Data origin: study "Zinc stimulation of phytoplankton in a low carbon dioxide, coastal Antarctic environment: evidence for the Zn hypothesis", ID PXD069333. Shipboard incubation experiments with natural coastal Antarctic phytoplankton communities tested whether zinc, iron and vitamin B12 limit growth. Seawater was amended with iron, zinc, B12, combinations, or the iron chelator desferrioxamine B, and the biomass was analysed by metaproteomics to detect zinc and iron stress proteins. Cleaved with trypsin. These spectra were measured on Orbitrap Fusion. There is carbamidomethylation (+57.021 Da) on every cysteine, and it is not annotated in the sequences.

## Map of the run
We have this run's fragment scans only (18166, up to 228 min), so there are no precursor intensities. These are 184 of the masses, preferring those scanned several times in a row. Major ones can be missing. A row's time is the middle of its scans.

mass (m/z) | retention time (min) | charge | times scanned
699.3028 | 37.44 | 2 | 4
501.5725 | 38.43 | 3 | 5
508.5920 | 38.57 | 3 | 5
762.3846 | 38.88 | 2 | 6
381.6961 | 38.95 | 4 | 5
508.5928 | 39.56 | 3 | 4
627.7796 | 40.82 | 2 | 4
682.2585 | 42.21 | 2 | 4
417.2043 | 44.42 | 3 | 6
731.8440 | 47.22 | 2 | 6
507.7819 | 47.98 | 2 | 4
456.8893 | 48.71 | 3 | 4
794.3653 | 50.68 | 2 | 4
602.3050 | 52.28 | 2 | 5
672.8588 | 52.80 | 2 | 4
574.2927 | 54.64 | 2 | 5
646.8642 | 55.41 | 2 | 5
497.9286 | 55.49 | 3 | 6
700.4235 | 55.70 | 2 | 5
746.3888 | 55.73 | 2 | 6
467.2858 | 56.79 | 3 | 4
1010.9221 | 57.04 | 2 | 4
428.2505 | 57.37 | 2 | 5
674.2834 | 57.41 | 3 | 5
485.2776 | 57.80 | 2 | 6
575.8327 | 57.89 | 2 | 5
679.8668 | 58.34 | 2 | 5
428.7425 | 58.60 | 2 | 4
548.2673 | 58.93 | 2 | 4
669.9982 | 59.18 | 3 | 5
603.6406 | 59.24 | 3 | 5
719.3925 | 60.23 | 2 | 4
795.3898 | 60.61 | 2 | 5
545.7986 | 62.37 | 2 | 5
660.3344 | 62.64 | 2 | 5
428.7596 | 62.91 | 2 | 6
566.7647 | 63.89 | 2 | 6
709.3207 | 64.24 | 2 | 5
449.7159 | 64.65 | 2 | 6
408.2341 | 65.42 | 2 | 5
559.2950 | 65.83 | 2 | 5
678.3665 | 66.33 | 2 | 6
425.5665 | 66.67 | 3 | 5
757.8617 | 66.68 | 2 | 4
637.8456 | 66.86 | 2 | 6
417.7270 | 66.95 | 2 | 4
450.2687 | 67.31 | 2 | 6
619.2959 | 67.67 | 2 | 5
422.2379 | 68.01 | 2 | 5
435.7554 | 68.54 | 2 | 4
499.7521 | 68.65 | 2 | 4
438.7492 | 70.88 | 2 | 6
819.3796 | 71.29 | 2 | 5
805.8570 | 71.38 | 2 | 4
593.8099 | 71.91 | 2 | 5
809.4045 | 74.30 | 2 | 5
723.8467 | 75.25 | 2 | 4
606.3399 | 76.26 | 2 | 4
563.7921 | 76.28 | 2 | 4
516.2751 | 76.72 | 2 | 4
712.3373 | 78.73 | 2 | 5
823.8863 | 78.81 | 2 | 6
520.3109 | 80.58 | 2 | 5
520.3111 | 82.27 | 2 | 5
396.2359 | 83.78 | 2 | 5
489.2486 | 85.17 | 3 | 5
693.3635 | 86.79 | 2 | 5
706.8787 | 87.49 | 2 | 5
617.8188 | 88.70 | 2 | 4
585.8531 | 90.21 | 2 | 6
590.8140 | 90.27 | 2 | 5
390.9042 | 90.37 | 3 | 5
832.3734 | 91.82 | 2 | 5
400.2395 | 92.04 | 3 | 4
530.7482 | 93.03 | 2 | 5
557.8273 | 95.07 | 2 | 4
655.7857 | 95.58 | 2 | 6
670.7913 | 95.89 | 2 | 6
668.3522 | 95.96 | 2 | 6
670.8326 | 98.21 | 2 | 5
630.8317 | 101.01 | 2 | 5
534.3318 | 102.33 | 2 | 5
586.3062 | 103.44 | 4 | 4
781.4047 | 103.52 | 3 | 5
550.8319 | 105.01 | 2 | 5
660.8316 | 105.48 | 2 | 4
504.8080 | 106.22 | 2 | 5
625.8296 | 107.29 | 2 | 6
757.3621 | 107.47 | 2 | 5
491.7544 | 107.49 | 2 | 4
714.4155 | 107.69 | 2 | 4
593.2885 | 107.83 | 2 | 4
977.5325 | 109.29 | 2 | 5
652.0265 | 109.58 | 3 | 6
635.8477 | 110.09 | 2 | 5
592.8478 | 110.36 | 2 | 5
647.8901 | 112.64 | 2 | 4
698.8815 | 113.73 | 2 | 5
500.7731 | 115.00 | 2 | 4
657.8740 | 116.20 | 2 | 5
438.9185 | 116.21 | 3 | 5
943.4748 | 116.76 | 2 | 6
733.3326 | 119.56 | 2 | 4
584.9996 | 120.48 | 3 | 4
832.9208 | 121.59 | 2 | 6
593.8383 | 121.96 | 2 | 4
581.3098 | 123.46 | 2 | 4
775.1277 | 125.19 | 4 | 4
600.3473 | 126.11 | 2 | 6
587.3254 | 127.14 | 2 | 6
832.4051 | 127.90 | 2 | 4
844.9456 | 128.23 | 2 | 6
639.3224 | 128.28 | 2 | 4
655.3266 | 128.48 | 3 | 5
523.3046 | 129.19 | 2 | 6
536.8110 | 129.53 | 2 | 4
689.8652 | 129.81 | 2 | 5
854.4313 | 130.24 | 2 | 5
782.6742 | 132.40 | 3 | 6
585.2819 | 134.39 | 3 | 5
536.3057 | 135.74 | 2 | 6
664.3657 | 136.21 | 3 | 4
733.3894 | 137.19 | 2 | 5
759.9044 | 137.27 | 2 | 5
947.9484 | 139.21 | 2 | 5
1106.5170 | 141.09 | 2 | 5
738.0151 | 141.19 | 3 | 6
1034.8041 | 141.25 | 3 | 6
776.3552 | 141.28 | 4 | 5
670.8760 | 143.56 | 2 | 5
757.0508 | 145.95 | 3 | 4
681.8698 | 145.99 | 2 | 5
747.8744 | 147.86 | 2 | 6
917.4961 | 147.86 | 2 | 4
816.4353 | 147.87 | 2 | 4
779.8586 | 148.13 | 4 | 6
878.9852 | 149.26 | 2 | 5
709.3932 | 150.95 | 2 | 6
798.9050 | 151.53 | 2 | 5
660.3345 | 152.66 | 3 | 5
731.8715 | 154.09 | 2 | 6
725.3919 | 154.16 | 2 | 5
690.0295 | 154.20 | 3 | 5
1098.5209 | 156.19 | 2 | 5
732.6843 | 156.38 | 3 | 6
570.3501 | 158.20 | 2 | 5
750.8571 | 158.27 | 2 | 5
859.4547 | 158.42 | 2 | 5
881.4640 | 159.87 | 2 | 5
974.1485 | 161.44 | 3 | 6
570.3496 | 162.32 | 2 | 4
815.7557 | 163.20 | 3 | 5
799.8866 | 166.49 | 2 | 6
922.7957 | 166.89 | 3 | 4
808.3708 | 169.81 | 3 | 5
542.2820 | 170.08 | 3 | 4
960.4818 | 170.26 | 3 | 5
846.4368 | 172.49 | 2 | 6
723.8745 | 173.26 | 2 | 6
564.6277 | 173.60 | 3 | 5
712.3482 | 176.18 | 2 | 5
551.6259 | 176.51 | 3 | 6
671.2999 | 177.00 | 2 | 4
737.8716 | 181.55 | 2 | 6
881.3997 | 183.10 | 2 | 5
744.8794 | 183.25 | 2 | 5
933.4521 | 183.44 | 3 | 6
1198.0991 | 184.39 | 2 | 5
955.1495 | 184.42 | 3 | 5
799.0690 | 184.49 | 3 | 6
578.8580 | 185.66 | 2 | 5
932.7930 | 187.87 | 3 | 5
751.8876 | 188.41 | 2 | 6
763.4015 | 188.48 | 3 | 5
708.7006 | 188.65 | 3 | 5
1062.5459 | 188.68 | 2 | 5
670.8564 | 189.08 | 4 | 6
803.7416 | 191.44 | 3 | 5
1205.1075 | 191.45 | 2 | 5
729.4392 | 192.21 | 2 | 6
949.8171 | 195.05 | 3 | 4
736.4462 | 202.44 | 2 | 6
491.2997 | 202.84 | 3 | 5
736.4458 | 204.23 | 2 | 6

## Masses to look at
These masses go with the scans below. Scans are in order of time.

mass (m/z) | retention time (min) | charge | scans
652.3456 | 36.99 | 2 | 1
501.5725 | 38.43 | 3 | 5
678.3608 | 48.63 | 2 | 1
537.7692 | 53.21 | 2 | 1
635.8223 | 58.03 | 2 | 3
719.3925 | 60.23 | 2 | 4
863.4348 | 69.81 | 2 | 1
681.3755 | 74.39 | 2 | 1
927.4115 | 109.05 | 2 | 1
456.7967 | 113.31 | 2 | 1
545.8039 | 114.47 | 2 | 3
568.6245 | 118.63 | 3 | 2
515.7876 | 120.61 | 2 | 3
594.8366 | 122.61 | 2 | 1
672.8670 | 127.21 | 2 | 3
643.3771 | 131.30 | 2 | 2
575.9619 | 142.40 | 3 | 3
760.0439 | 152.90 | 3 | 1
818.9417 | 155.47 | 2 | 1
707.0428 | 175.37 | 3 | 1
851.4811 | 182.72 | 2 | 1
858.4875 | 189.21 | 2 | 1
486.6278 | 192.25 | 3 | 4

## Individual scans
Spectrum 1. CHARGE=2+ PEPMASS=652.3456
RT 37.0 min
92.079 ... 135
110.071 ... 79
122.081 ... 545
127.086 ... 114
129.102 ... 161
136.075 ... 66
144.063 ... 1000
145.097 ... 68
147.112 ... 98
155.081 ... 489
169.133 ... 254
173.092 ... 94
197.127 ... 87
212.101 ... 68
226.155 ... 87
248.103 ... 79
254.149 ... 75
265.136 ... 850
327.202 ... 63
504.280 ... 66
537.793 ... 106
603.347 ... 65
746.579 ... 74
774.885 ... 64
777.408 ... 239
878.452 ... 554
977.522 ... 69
Ions assigned: 147.112 y1, 504.280 y5, 603.347 y6, 777.408 y8, 878.452 y9, 977.522 y10, 537.793 y11++, 173.092 b2, 129.102 y1-H2O, 155.081 b2-H2O, 212.101 b3-H2O, 145.097 a2, 254.149 internal-GPV
First choice: ATGPVTSSVANTAK
Probability correct: 99%

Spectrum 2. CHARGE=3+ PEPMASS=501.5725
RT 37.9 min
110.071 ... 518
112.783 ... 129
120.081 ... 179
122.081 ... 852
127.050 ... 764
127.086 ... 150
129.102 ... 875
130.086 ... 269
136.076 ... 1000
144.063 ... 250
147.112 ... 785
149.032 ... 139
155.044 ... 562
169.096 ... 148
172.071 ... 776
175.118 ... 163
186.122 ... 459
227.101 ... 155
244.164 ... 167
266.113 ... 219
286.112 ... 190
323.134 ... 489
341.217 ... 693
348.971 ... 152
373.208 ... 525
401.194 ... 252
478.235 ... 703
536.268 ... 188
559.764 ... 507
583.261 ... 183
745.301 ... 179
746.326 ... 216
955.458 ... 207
Ions assigned: 147.112 y1, 373.208 y3, 536.268 y4, 401.194 y6++, 955.458 y8, 478.235 y8++, 559.764 y9++, 172.071 b2, 286.112 b3, 129.102 y1-H2O, 130.086 y1-NH3, 155.044 b2-NH3, 227.101 internal-PE, 110.071 imm H, 136.076 imm Y
First choice: GNNVYGPHQYPEK
Probability correct: 99%

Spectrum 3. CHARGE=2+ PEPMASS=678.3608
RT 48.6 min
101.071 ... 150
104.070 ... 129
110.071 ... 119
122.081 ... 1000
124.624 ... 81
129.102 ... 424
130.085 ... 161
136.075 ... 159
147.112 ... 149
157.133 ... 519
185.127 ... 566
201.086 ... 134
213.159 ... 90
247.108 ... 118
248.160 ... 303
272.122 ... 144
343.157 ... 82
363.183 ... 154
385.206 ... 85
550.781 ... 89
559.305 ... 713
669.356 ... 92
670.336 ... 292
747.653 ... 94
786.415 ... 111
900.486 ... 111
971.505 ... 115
Ions assigned: 147.112 y1, 248.160 y2, 363.183 y3, 559.305 y5, 900.486 y8, 971.505 y9, 185.127 b2, 385.206 b4, 669.356 b7, 129.102 y1-H2O, 130.085 y1-NH3, 670.336 y6-NH3, 157.133 a2, 201.086 internal-AE, 272.122 internal-AEA, 343.157 internal-AEAA, 101.071 imm Q
First choice: LAEAANVQPVDTK
Probability correct: 99%

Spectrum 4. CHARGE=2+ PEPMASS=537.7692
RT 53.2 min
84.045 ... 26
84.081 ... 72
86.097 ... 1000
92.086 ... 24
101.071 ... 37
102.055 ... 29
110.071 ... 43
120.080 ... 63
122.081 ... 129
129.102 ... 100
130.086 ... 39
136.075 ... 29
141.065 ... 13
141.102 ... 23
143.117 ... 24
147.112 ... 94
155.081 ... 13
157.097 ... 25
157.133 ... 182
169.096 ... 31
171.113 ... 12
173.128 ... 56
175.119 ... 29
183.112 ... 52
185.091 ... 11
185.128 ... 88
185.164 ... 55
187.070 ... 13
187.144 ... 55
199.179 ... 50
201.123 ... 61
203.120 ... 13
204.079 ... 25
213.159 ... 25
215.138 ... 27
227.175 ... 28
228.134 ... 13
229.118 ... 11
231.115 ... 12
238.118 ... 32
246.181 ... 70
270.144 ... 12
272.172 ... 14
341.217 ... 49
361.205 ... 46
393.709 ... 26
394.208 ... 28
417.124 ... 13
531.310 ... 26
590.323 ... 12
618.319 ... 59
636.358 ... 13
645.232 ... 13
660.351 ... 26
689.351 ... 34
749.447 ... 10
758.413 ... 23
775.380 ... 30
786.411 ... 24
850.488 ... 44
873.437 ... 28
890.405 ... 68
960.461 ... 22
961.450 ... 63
Ions assigned: 147.112 y1, 246.181 y2, 361.205 y3, 531.310 y5, 660.351 y6, 775.380 y7, 890.405 y8, 961.450 y9, 185.128 b2, 129.102 y1-H2O, 130.086 y1-NH3, 157.133 a2, 143.117 internal-GI-CO, 171.113 internal-GI, 187.070 internal-AD, 201.123 internal-ID-CO, 229.118 internal-ID, 417.124 internal-DDEG, 84.045 imm E-H2O, 84.081 imm K-NH3, 86.097 imm L/I, 102.055 imm E
First choice: IADDEGIDVK
Probability correct: 99%

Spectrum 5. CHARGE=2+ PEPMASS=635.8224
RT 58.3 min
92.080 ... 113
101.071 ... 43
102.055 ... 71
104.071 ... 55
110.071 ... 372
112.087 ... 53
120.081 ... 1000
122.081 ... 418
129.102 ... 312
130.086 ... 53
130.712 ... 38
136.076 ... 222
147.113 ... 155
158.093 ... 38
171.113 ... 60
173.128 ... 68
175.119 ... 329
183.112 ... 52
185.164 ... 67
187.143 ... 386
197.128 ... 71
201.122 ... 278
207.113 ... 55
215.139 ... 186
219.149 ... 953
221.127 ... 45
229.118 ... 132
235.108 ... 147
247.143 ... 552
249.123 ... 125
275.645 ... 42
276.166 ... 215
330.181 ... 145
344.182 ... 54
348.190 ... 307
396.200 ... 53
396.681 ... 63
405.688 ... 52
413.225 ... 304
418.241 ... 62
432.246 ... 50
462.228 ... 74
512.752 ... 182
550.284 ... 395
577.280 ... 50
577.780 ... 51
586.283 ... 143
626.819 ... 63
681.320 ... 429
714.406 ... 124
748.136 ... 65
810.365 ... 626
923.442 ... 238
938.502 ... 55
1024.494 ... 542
Ions assigned: 175.119 y1, 276.166 y2, 413.225 y3, 550.284 y4, 681.320 y5, 810.365 y6, 405.688 y6++, 923.442 y7, 462.228 y7++, 1024.494 y8, 512.752 y8++, 586.283 y9++, 247.143 b2, 348.190 b3, 158.093 y1-NH3, 396.200 y3-NH3, 396.681 y6-H2O++, 577.280 y9-H2O++, 577.780 y9-NH3++, 330.181 b3-H2O, 219.149 a2, 626.819 p-H2O++, 187.143 internal-TI-CO, 197.128 internal-TI-H2O, 215.139 internal-TI, 221.127 internal-FT-CO, 249.123 internal-FT, 344.182 internal-TIE, 102.055 imm E, 110.071 imm H, 112.087 imm R-NH3, 120.081 imm F
First choice: VFTIEMHHTR
Probability correct: 99%

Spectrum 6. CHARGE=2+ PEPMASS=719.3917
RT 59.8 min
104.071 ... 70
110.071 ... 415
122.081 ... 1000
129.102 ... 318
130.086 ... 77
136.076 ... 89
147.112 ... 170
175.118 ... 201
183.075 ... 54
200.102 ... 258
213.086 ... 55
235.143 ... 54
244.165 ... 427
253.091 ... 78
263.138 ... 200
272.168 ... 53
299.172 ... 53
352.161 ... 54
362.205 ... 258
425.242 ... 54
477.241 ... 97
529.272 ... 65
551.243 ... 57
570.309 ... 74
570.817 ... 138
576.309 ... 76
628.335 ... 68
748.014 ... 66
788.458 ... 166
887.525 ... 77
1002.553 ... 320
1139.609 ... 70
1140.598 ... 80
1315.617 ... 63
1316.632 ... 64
Ions assigned: 175.118 y1, 477.241 y5, 576.309 y6, 788.458 y8, 887.525 y9, 1002.553 y10, 1139.609 y11, 570.309 y11++, 200.102 b2, 299.172 b3, 183.075 b2-NH3, 352.161 internal-VHD, 110.071 imm H
First choice: AQVHDVVLVGGSTR
Probability correct: 99%

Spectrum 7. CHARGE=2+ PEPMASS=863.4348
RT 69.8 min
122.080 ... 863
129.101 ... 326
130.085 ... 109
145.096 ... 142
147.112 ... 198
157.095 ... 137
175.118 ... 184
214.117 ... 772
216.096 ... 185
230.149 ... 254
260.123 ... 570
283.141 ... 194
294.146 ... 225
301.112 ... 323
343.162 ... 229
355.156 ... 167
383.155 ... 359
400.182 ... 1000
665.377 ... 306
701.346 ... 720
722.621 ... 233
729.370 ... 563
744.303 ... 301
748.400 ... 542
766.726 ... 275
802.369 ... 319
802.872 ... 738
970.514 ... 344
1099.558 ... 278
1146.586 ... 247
Ions assigned: 147.112 y1, 294.146 y2, 729.370 y6, 970.514 y9, 1099.558 y10, 214.117 b2, 343.162 b3, 400.182 b4, 129.101 y1-H2O, 130.085 y1-NH3, 230.149 y2-CH4SO, 383.155 b4-NH3, 301.112 internal-NEG
First choice: VNEGVQEAAVHNALM[Oxidation]K
Probability correct: 99%

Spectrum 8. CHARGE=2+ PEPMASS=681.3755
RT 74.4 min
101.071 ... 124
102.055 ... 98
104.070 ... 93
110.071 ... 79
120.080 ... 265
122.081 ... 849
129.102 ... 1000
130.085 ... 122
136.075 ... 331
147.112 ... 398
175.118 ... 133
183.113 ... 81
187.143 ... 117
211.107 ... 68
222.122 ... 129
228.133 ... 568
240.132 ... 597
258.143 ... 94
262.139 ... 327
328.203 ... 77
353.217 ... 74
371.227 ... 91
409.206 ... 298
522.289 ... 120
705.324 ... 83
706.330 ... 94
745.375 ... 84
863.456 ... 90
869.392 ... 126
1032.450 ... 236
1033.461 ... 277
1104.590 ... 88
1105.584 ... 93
Ions assigned: 147.112 y1, 262.139 y2, 409.206 y3, 522.289 y4, 863.456 y7, 1104.590 y9, 258.143 b2, 371.227 b3, 129.102 y1-H2O, 130.085 y1-NH3, 240.132 b2-H2O, 353.217 b3-H2O, 102.055 a1, 101.071 imm Q, 120.080 imm F, 1105.584 y9 isotope
First choice: EKLQNQVLFDK
Probability correct: 99%

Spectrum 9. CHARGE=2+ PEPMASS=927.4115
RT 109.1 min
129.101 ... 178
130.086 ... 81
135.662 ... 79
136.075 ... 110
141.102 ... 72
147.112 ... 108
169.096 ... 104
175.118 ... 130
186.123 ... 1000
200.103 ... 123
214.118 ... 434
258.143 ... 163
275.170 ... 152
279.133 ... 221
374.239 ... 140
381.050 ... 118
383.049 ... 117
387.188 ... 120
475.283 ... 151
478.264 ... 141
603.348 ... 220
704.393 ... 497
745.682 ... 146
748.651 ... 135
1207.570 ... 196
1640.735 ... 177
Ions assigned: 147.112 y1, 275.170 y2, 374.239 y3, 475.283 y4, 603.348 y6, 704.393 y7, 1640.735 y15, 214.118 b2, 129.101 y1-H2O, 130.086 y1-NH3, 258.143 y2-NH3, 186.123 a2
First choice: NVDDGFDNSWTGATVQK
Probability correct: 90%

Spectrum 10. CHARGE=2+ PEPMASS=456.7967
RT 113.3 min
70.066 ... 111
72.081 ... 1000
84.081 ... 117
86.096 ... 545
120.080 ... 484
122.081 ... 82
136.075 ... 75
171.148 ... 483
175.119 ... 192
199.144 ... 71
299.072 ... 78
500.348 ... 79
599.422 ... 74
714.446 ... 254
Ions assigned: 175.119 y1, 500.348 y4, 599.422 y5, 714.446 y6, 199.144 b2, 171.148 a2, 72.081 imm V, 86.096 imm L/I
First choice: VVDVVLLR
Probability correct: 99%

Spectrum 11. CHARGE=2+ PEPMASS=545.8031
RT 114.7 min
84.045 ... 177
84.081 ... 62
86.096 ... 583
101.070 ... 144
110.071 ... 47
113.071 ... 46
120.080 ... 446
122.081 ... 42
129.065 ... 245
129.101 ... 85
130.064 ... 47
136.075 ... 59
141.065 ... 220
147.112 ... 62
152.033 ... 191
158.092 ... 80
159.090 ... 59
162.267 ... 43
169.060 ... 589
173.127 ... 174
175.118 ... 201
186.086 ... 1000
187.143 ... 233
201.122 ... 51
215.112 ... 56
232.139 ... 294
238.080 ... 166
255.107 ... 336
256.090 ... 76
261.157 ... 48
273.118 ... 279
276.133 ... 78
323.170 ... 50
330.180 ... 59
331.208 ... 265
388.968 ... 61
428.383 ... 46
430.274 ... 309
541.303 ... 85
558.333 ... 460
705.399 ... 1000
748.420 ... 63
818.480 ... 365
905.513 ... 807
Ions assigned: 175.118 y1, 232.139 y2, 331.208 y3, 430.274 y4, 558.333 y5, 705.399 y6, 818.480 y7, 905.513 y8, 186.086 b2, 273.118 b3, 215.112 y2-NH3, 541.303 y5-NH3, 169.060 b2-NH3, 255.107 b3-H2O, 256.090 b3-NH3, 158.092 a2, 173.127 internal-SL-CO, 201.122 internal-SL, 261.157 internal-LF, 276.133 internal-FQ, 84.045 imm Q-NH3, 86.096 imm L/I, 101.070 imm Q, 120.080 imm F
First choice: GQSLFQVVGR
Probability correct: 99%

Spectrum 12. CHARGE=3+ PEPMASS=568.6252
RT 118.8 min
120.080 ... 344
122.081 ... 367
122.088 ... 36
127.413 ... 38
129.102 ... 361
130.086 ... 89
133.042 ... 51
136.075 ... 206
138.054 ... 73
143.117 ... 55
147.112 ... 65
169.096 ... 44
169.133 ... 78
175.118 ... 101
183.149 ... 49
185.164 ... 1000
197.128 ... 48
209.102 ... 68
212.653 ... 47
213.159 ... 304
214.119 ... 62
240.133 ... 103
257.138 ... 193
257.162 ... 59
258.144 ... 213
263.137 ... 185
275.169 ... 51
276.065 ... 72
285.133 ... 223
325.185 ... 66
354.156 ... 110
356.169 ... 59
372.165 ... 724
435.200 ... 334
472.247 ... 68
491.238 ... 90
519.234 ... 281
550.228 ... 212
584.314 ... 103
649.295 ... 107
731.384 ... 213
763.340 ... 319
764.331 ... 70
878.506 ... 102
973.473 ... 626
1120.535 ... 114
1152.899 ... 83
Ions assigned: 147.112 y1, 550.228 y4, 649.295 y5, 763.340 y6, 973.473 y8, 1120.535 y9, 213.159 b2, 584.314 b5, 731.384 b6, 129.102 y1-H2O, 130.086 y1-NH3, 258.144 y2-H2O, 185.164 a2, 209.102 internal-AH, 214.119 internal-NV, 257.138 internal-HF-CO, 263.137 internal-VY, 285.133 internal-HF, 325.185 internal-PIN, 356.169 internal-AHF, 372.165 internal-YAH, 519.234 internal-YAHF, 120.080 imm F, 133.042 imm C(cam), 136.075 imm Y
First choice: LVYAHFPINVNCEK
Probability correct: 99%

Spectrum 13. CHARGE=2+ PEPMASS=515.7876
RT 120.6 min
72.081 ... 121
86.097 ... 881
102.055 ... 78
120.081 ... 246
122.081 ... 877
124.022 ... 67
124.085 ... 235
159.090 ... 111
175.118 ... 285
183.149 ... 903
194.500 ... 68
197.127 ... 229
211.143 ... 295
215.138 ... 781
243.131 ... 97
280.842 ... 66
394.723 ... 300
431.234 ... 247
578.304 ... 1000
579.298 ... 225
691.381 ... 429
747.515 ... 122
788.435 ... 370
Ions assigned: 175.118 y1, 431.234 y4, 578.304 y5, 691.381 y6, 788.435 y7, 394.723 y7++, 243.131 b2, 102.055 a1, 215.138 a2, 183.149 internal-LP-CO, 211.143 internal-LP, 86.097 imm L/I, 120.081 imm F
First choice: ELPLFANAR
Probability correct: 99%

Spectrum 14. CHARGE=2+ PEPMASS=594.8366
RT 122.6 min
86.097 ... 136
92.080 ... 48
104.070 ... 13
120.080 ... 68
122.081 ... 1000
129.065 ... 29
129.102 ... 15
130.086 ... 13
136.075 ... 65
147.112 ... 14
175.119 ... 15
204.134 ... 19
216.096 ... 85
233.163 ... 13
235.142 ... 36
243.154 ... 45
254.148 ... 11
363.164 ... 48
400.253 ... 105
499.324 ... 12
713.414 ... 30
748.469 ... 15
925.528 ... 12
Ions assigned: 147.112 y1, 204.134 y2, 400.253 y4, 499.324 y5, 713.414 y7, 216.096 b2, 363.164 b3, 129.102 y1-H2O, 130.086 y1-NH3, 254.148 internal-PVG, 86.097 imm L/I, 120.080 imm F
First choice: TNFIVDVPVGK
Probability correct: 99%

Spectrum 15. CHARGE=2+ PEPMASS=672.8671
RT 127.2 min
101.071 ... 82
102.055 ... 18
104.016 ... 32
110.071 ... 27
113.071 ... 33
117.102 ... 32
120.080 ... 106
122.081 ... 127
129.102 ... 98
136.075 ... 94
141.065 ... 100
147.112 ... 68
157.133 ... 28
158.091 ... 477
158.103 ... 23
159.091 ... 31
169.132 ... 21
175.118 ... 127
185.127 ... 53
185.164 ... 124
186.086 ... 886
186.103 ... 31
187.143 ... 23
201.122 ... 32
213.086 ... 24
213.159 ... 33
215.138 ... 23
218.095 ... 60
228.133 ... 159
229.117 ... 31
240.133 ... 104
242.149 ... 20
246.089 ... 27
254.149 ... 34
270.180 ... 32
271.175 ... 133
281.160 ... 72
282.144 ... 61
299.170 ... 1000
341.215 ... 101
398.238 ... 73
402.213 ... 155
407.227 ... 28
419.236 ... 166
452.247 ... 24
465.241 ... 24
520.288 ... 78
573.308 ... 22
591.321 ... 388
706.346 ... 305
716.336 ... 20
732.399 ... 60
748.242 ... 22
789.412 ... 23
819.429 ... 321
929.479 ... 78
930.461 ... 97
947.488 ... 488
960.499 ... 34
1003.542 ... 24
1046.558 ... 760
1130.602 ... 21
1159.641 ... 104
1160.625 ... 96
Ions assigned: 175.118 y1, 419.236 y3, 520.288 y4, 591.321 y5, 706.346 y6, 819.429 y7, 947.488 y8, 1046.558 y9, 1159.641 y10, 186.086 b2, 299.170 b3, 398.238 b4, 402.213 y3-NH3, 573.308 y5-H2O, 929.479 y8-H2O, 930.461 y8-NH3, 465.241 y8-H2O++, 281.160 b3-H2O, 282.144 b3-NH3, 158.091 a2, 271.175 a3, 157.133 internal-AI-CO, 185.127 internal-AI, 185.164 internal-IV-CO, 201.122 internal-ID-CO, 213.159 internal-IV, 228.133 internal-VQ, 229.117 internal-ID, 242.149 internal-QI, 341.215 internal-IVQ, 101.071 imm Q, 120.080 imm F
First choice: NAIVQIDATPFR
Probability correct: 99%

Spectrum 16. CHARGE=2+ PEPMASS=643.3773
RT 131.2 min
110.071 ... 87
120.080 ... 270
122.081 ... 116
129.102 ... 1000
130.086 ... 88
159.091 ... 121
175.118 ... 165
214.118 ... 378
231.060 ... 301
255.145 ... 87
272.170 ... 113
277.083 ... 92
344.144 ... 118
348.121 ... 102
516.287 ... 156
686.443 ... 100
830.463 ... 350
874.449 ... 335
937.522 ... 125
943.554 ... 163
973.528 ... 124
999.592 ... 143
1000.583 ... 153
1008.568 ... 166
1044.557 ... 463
Ions assigned: 175.118 y1, 272.170 y2, 516.287 y4, 874.449 y7, 973.528 y8, 1044.557 y9, 255.145 y2-NH3, 120.080 imm F
First choice: KLAVNMIPFPR
Probability correct: 99%

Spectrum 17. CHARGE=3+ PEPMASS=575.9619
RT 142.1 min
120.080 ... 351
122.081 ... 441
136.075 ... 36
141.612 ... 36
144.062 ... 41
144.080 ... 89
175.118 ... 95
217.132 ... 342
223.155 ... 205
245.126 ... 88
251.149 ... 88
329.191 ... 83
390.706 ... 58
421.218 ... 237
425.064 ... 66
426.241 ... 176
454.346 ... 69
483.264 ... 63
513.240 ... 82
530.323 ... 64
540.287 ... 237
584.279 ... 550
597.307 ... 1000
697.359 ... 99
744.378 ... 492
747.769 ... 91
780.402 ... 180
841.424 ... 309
Ions assigned: 175.118 y1, 329.191 y3, 426.241 y4, 483.264 y5, 540.287 y6, 597.307 y7, 744.378 y8, 841.424 y9, 421.218 y9++, 251.149 b2, 513.240 b4, 584.279 b5, 697.359 b6, 780.402 b7-H2O, 390.706 b7-H2O++, 223.155 a2, 217.132 internal-PF-CO, 245.126 internal-PF, 120.080 imm F
First choice: HIDFALTSPFGGGPPGR
Probability correct: 75%
Runners-up: anything else, 25%

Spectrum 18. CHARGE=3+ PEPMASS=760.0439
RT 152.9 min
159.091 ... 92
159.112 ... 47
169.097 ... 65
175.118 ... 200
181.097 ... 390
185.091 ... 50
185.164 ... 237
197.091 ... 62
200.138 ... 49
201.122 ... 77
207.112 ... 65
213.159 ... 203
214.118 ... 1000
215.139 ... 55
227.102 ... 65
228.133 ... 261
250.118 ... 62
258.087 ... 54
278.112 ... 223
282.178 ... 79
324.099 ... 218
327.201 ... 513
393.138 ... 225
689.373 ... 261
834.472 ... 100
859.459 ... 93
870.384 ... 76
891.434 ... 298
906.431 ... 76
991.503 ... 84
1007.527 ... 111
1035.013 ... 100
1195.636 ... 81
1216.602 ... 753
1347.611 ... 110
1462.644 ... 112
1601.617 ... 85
Ions assigned: 175.118 y1, 689.373 y5, 891.434 y7, 1216.602 y10, 1347.611 y11, 1462.644 y12, 870.384 y14++, 214.118 b2, 327.201 b3, 197.091 b2-NH3, 185.164 internal-IV-CO, 200.138 internal-NI-CO, 213.159 internal-IV, 227.102 internal-PE, 228.133 internal-NI, 250.118 internal-NY-CO, 278.112 internal-NY, 393.138 internal-NYD
First choice: VNIVINYDMPEVSDTYLHR
Probability correct: 99%

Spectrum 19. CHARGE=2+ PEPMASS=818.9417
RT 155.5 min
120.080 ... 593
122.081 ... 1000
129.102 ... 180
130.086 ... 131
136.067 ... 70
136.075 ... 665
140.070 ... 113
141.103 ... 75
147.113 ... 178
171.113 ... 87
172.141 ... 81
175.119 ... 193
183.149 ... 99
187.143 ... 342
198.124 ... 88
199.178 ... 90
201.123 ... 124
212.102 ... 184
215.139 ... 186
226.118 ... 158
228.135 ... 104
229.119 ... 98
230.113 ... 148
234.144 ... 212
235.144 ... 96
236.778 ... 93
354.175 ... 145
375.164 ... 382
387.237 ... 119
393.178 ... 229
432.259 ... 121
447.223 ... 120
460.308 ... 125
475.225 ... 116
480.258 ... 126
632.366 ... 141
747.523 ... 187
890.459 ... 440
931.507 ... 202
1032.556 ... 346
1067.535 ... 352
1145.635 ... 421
Ions assigned: 147.113 y1, 234.144 y2, 460.308 y4, 632.366 y6, 931.507 y9, 1032.556 y10, 1145.635 y11, 230.113 b2, 393.178 b3, 129.102 y1-H2O, 130.086 y1-NH3, 212.102 b2-H2O, 375.164 b3-H2O, 136.075 imm Y
First choice: QTYVLTGIEGDLISK
Probability correct: 99%

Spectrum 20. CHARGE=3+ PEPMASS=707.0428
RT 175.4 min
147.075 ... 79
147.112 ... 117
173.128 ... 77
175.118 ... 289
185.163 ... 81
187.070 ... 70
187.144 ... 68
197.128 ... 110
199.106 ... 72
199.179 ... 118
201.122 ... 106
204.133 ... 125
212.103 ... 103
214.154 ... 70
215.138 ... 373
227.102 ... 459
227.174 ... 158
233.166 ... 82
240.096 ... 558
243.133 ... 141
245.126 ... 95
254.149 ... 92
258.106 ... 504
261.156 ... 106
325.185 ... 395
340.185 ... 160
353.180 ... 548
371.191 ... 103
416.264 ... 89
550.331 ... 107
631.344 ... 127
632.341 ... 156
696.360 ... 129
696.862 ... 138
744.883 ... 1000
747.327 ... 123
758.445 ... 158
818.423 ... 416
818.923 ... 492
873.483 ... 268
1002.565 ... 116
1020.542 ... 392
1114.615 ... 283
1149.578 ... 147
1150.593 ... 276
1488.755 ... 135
Ions assigned: 175.118 y1, 416.264 y3, 758.445 y6, 873.483 y7, 1020.542 y8, 1149.578 y9, 696.360 y11++, 1488.755 y12, 744.883 y12++, 818.423 y13++, 258.106 b2, 371.191 b3, 631.344 b5, 240.096 b2-H2O, 353.180 b3-H2O, 199.106 internal-PE-CO, 199.179 internal-II-CO, 215.138 internal-EI-CO, 227.102 internal-PE, 227.174 internal-II, 243.133 internal-EI, 245.126 internal-FP, 340.185 internal-PEI, 696.862 y11++ isotope, 818.923 y13++ isotope
First choice: EQIIFPEIEFDKVDQIR
Probability correct: 99%

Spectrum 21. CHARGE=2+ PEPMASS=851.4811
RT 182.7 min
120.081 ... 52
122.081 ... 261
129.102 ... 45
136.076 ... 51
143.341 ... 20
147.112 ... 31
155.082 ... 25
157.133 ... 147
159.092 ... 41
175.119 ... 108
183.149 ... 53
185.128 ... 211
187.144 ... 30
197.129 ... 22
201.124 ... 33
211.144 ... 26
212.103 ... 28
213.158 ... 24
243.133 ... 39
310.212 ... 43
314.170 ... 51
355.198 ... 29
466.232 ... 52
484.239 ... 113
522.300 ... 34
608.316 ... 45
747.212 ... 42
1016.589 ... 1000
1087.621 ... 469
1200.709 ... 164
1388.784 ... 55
Ions assigned: 175.119 y1, 608.316 y5, 1016.589 y9, 1087.621 y10, 1200.709 y11, 1388.784 y13, 185.128 b2, 314.170 b3, 484.239 b5-H2O, 157.133 a2, 183.149 internal-PI-CO, 211.144 internal-PI, 213.158 internal-IV, 243.133 internal-LE, 310.212 internal-PIV, 120.081 imm F
First choice: ALESTLAPIVVFATNR
Probability correct: 90%

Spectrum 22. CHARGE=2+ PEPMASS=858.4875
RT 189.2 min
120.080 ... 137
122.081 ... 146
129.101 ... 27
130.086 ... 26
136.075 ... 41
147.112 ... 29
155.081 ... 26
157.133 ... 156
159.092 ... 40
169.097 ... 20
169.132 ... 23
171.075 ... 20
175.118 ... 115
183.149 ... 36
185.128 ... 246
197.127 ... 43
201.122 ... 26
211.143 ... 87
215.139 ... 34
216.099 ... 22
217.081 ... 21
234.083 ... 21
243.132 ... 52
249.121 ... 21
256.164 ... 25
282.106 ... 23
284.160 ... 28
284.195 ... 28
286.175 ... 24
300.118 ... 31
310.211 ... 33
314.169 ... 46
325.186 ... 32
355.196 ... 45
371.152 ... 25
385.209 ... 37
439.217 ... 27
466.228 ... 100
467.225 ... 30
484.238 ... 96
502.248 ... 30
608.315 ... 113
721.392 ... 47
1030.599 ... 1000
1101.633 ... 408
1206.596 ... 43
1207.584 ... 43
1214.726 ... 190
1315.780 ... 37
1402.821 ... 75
Ions assigned: none made
First choice: unknown

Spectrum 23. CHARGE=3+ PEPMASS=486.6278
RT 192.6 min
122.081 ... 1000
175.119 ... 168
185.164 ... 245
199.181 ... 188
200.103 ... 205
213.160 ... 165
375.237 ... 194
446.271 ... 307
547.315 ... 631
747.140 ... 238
Ions assigned: 175.119 y1, 375.237 y3, 446.271 y4, 547.315 y5, 213.160 b2, 185.164 a2, 200.103 internal-AQ
First choice: LVAQVISSLTASLR
Probability correct: 85%
Runners-up: anything else, 15%

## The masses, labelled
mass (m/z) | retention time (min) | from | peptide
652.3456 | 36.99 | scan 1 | ATGPVTSSVANTAK
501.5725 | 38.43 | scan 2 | GNNVYGPHQYPEK
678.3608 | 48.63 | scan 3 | LAEAANVQPVDTK
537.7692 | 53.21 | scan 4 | IADDEGIDVK
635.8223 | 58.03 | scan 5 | VFTIEMHHTR
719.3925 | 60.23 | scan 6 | AQVHDVVLVGGSTR
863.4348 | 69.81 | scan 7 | VNEGVQEAAVHNALM[Oxidation]K
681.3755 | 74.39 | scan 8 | EKLQNQVLFDK
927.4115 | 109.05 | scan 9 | NVDDGFDNSWTGATVQK
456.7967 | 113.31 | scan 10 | VVDVVLLR
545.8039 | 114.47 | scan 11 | GQSLFQVVGR
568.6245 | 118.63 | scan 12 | LVYAHFPINVNCEK
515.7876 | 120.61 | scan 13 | ELPLFANAR
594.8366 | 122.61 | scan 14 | TNFIVDVPVGK
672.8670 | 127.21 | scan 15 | NAIVQIDATPFR
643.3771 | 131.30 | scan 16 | KLAVNMIPFPR
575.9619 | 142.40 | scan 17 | HIDFALTSPFGGGPPGR (uncertain)
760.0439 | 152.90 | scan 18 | VNIVINYDMPEVSDTYLHR
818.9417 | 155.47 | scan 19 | QTYVLTGIEGDLISK
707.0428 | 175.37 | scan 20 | EQIIFPEIEFDKVDQIR
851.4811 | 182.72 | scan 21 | ALESTLAPIVVFATNR
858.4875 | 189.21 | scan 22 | unknown
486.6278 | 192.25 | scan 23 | LVAQVISSLTASLR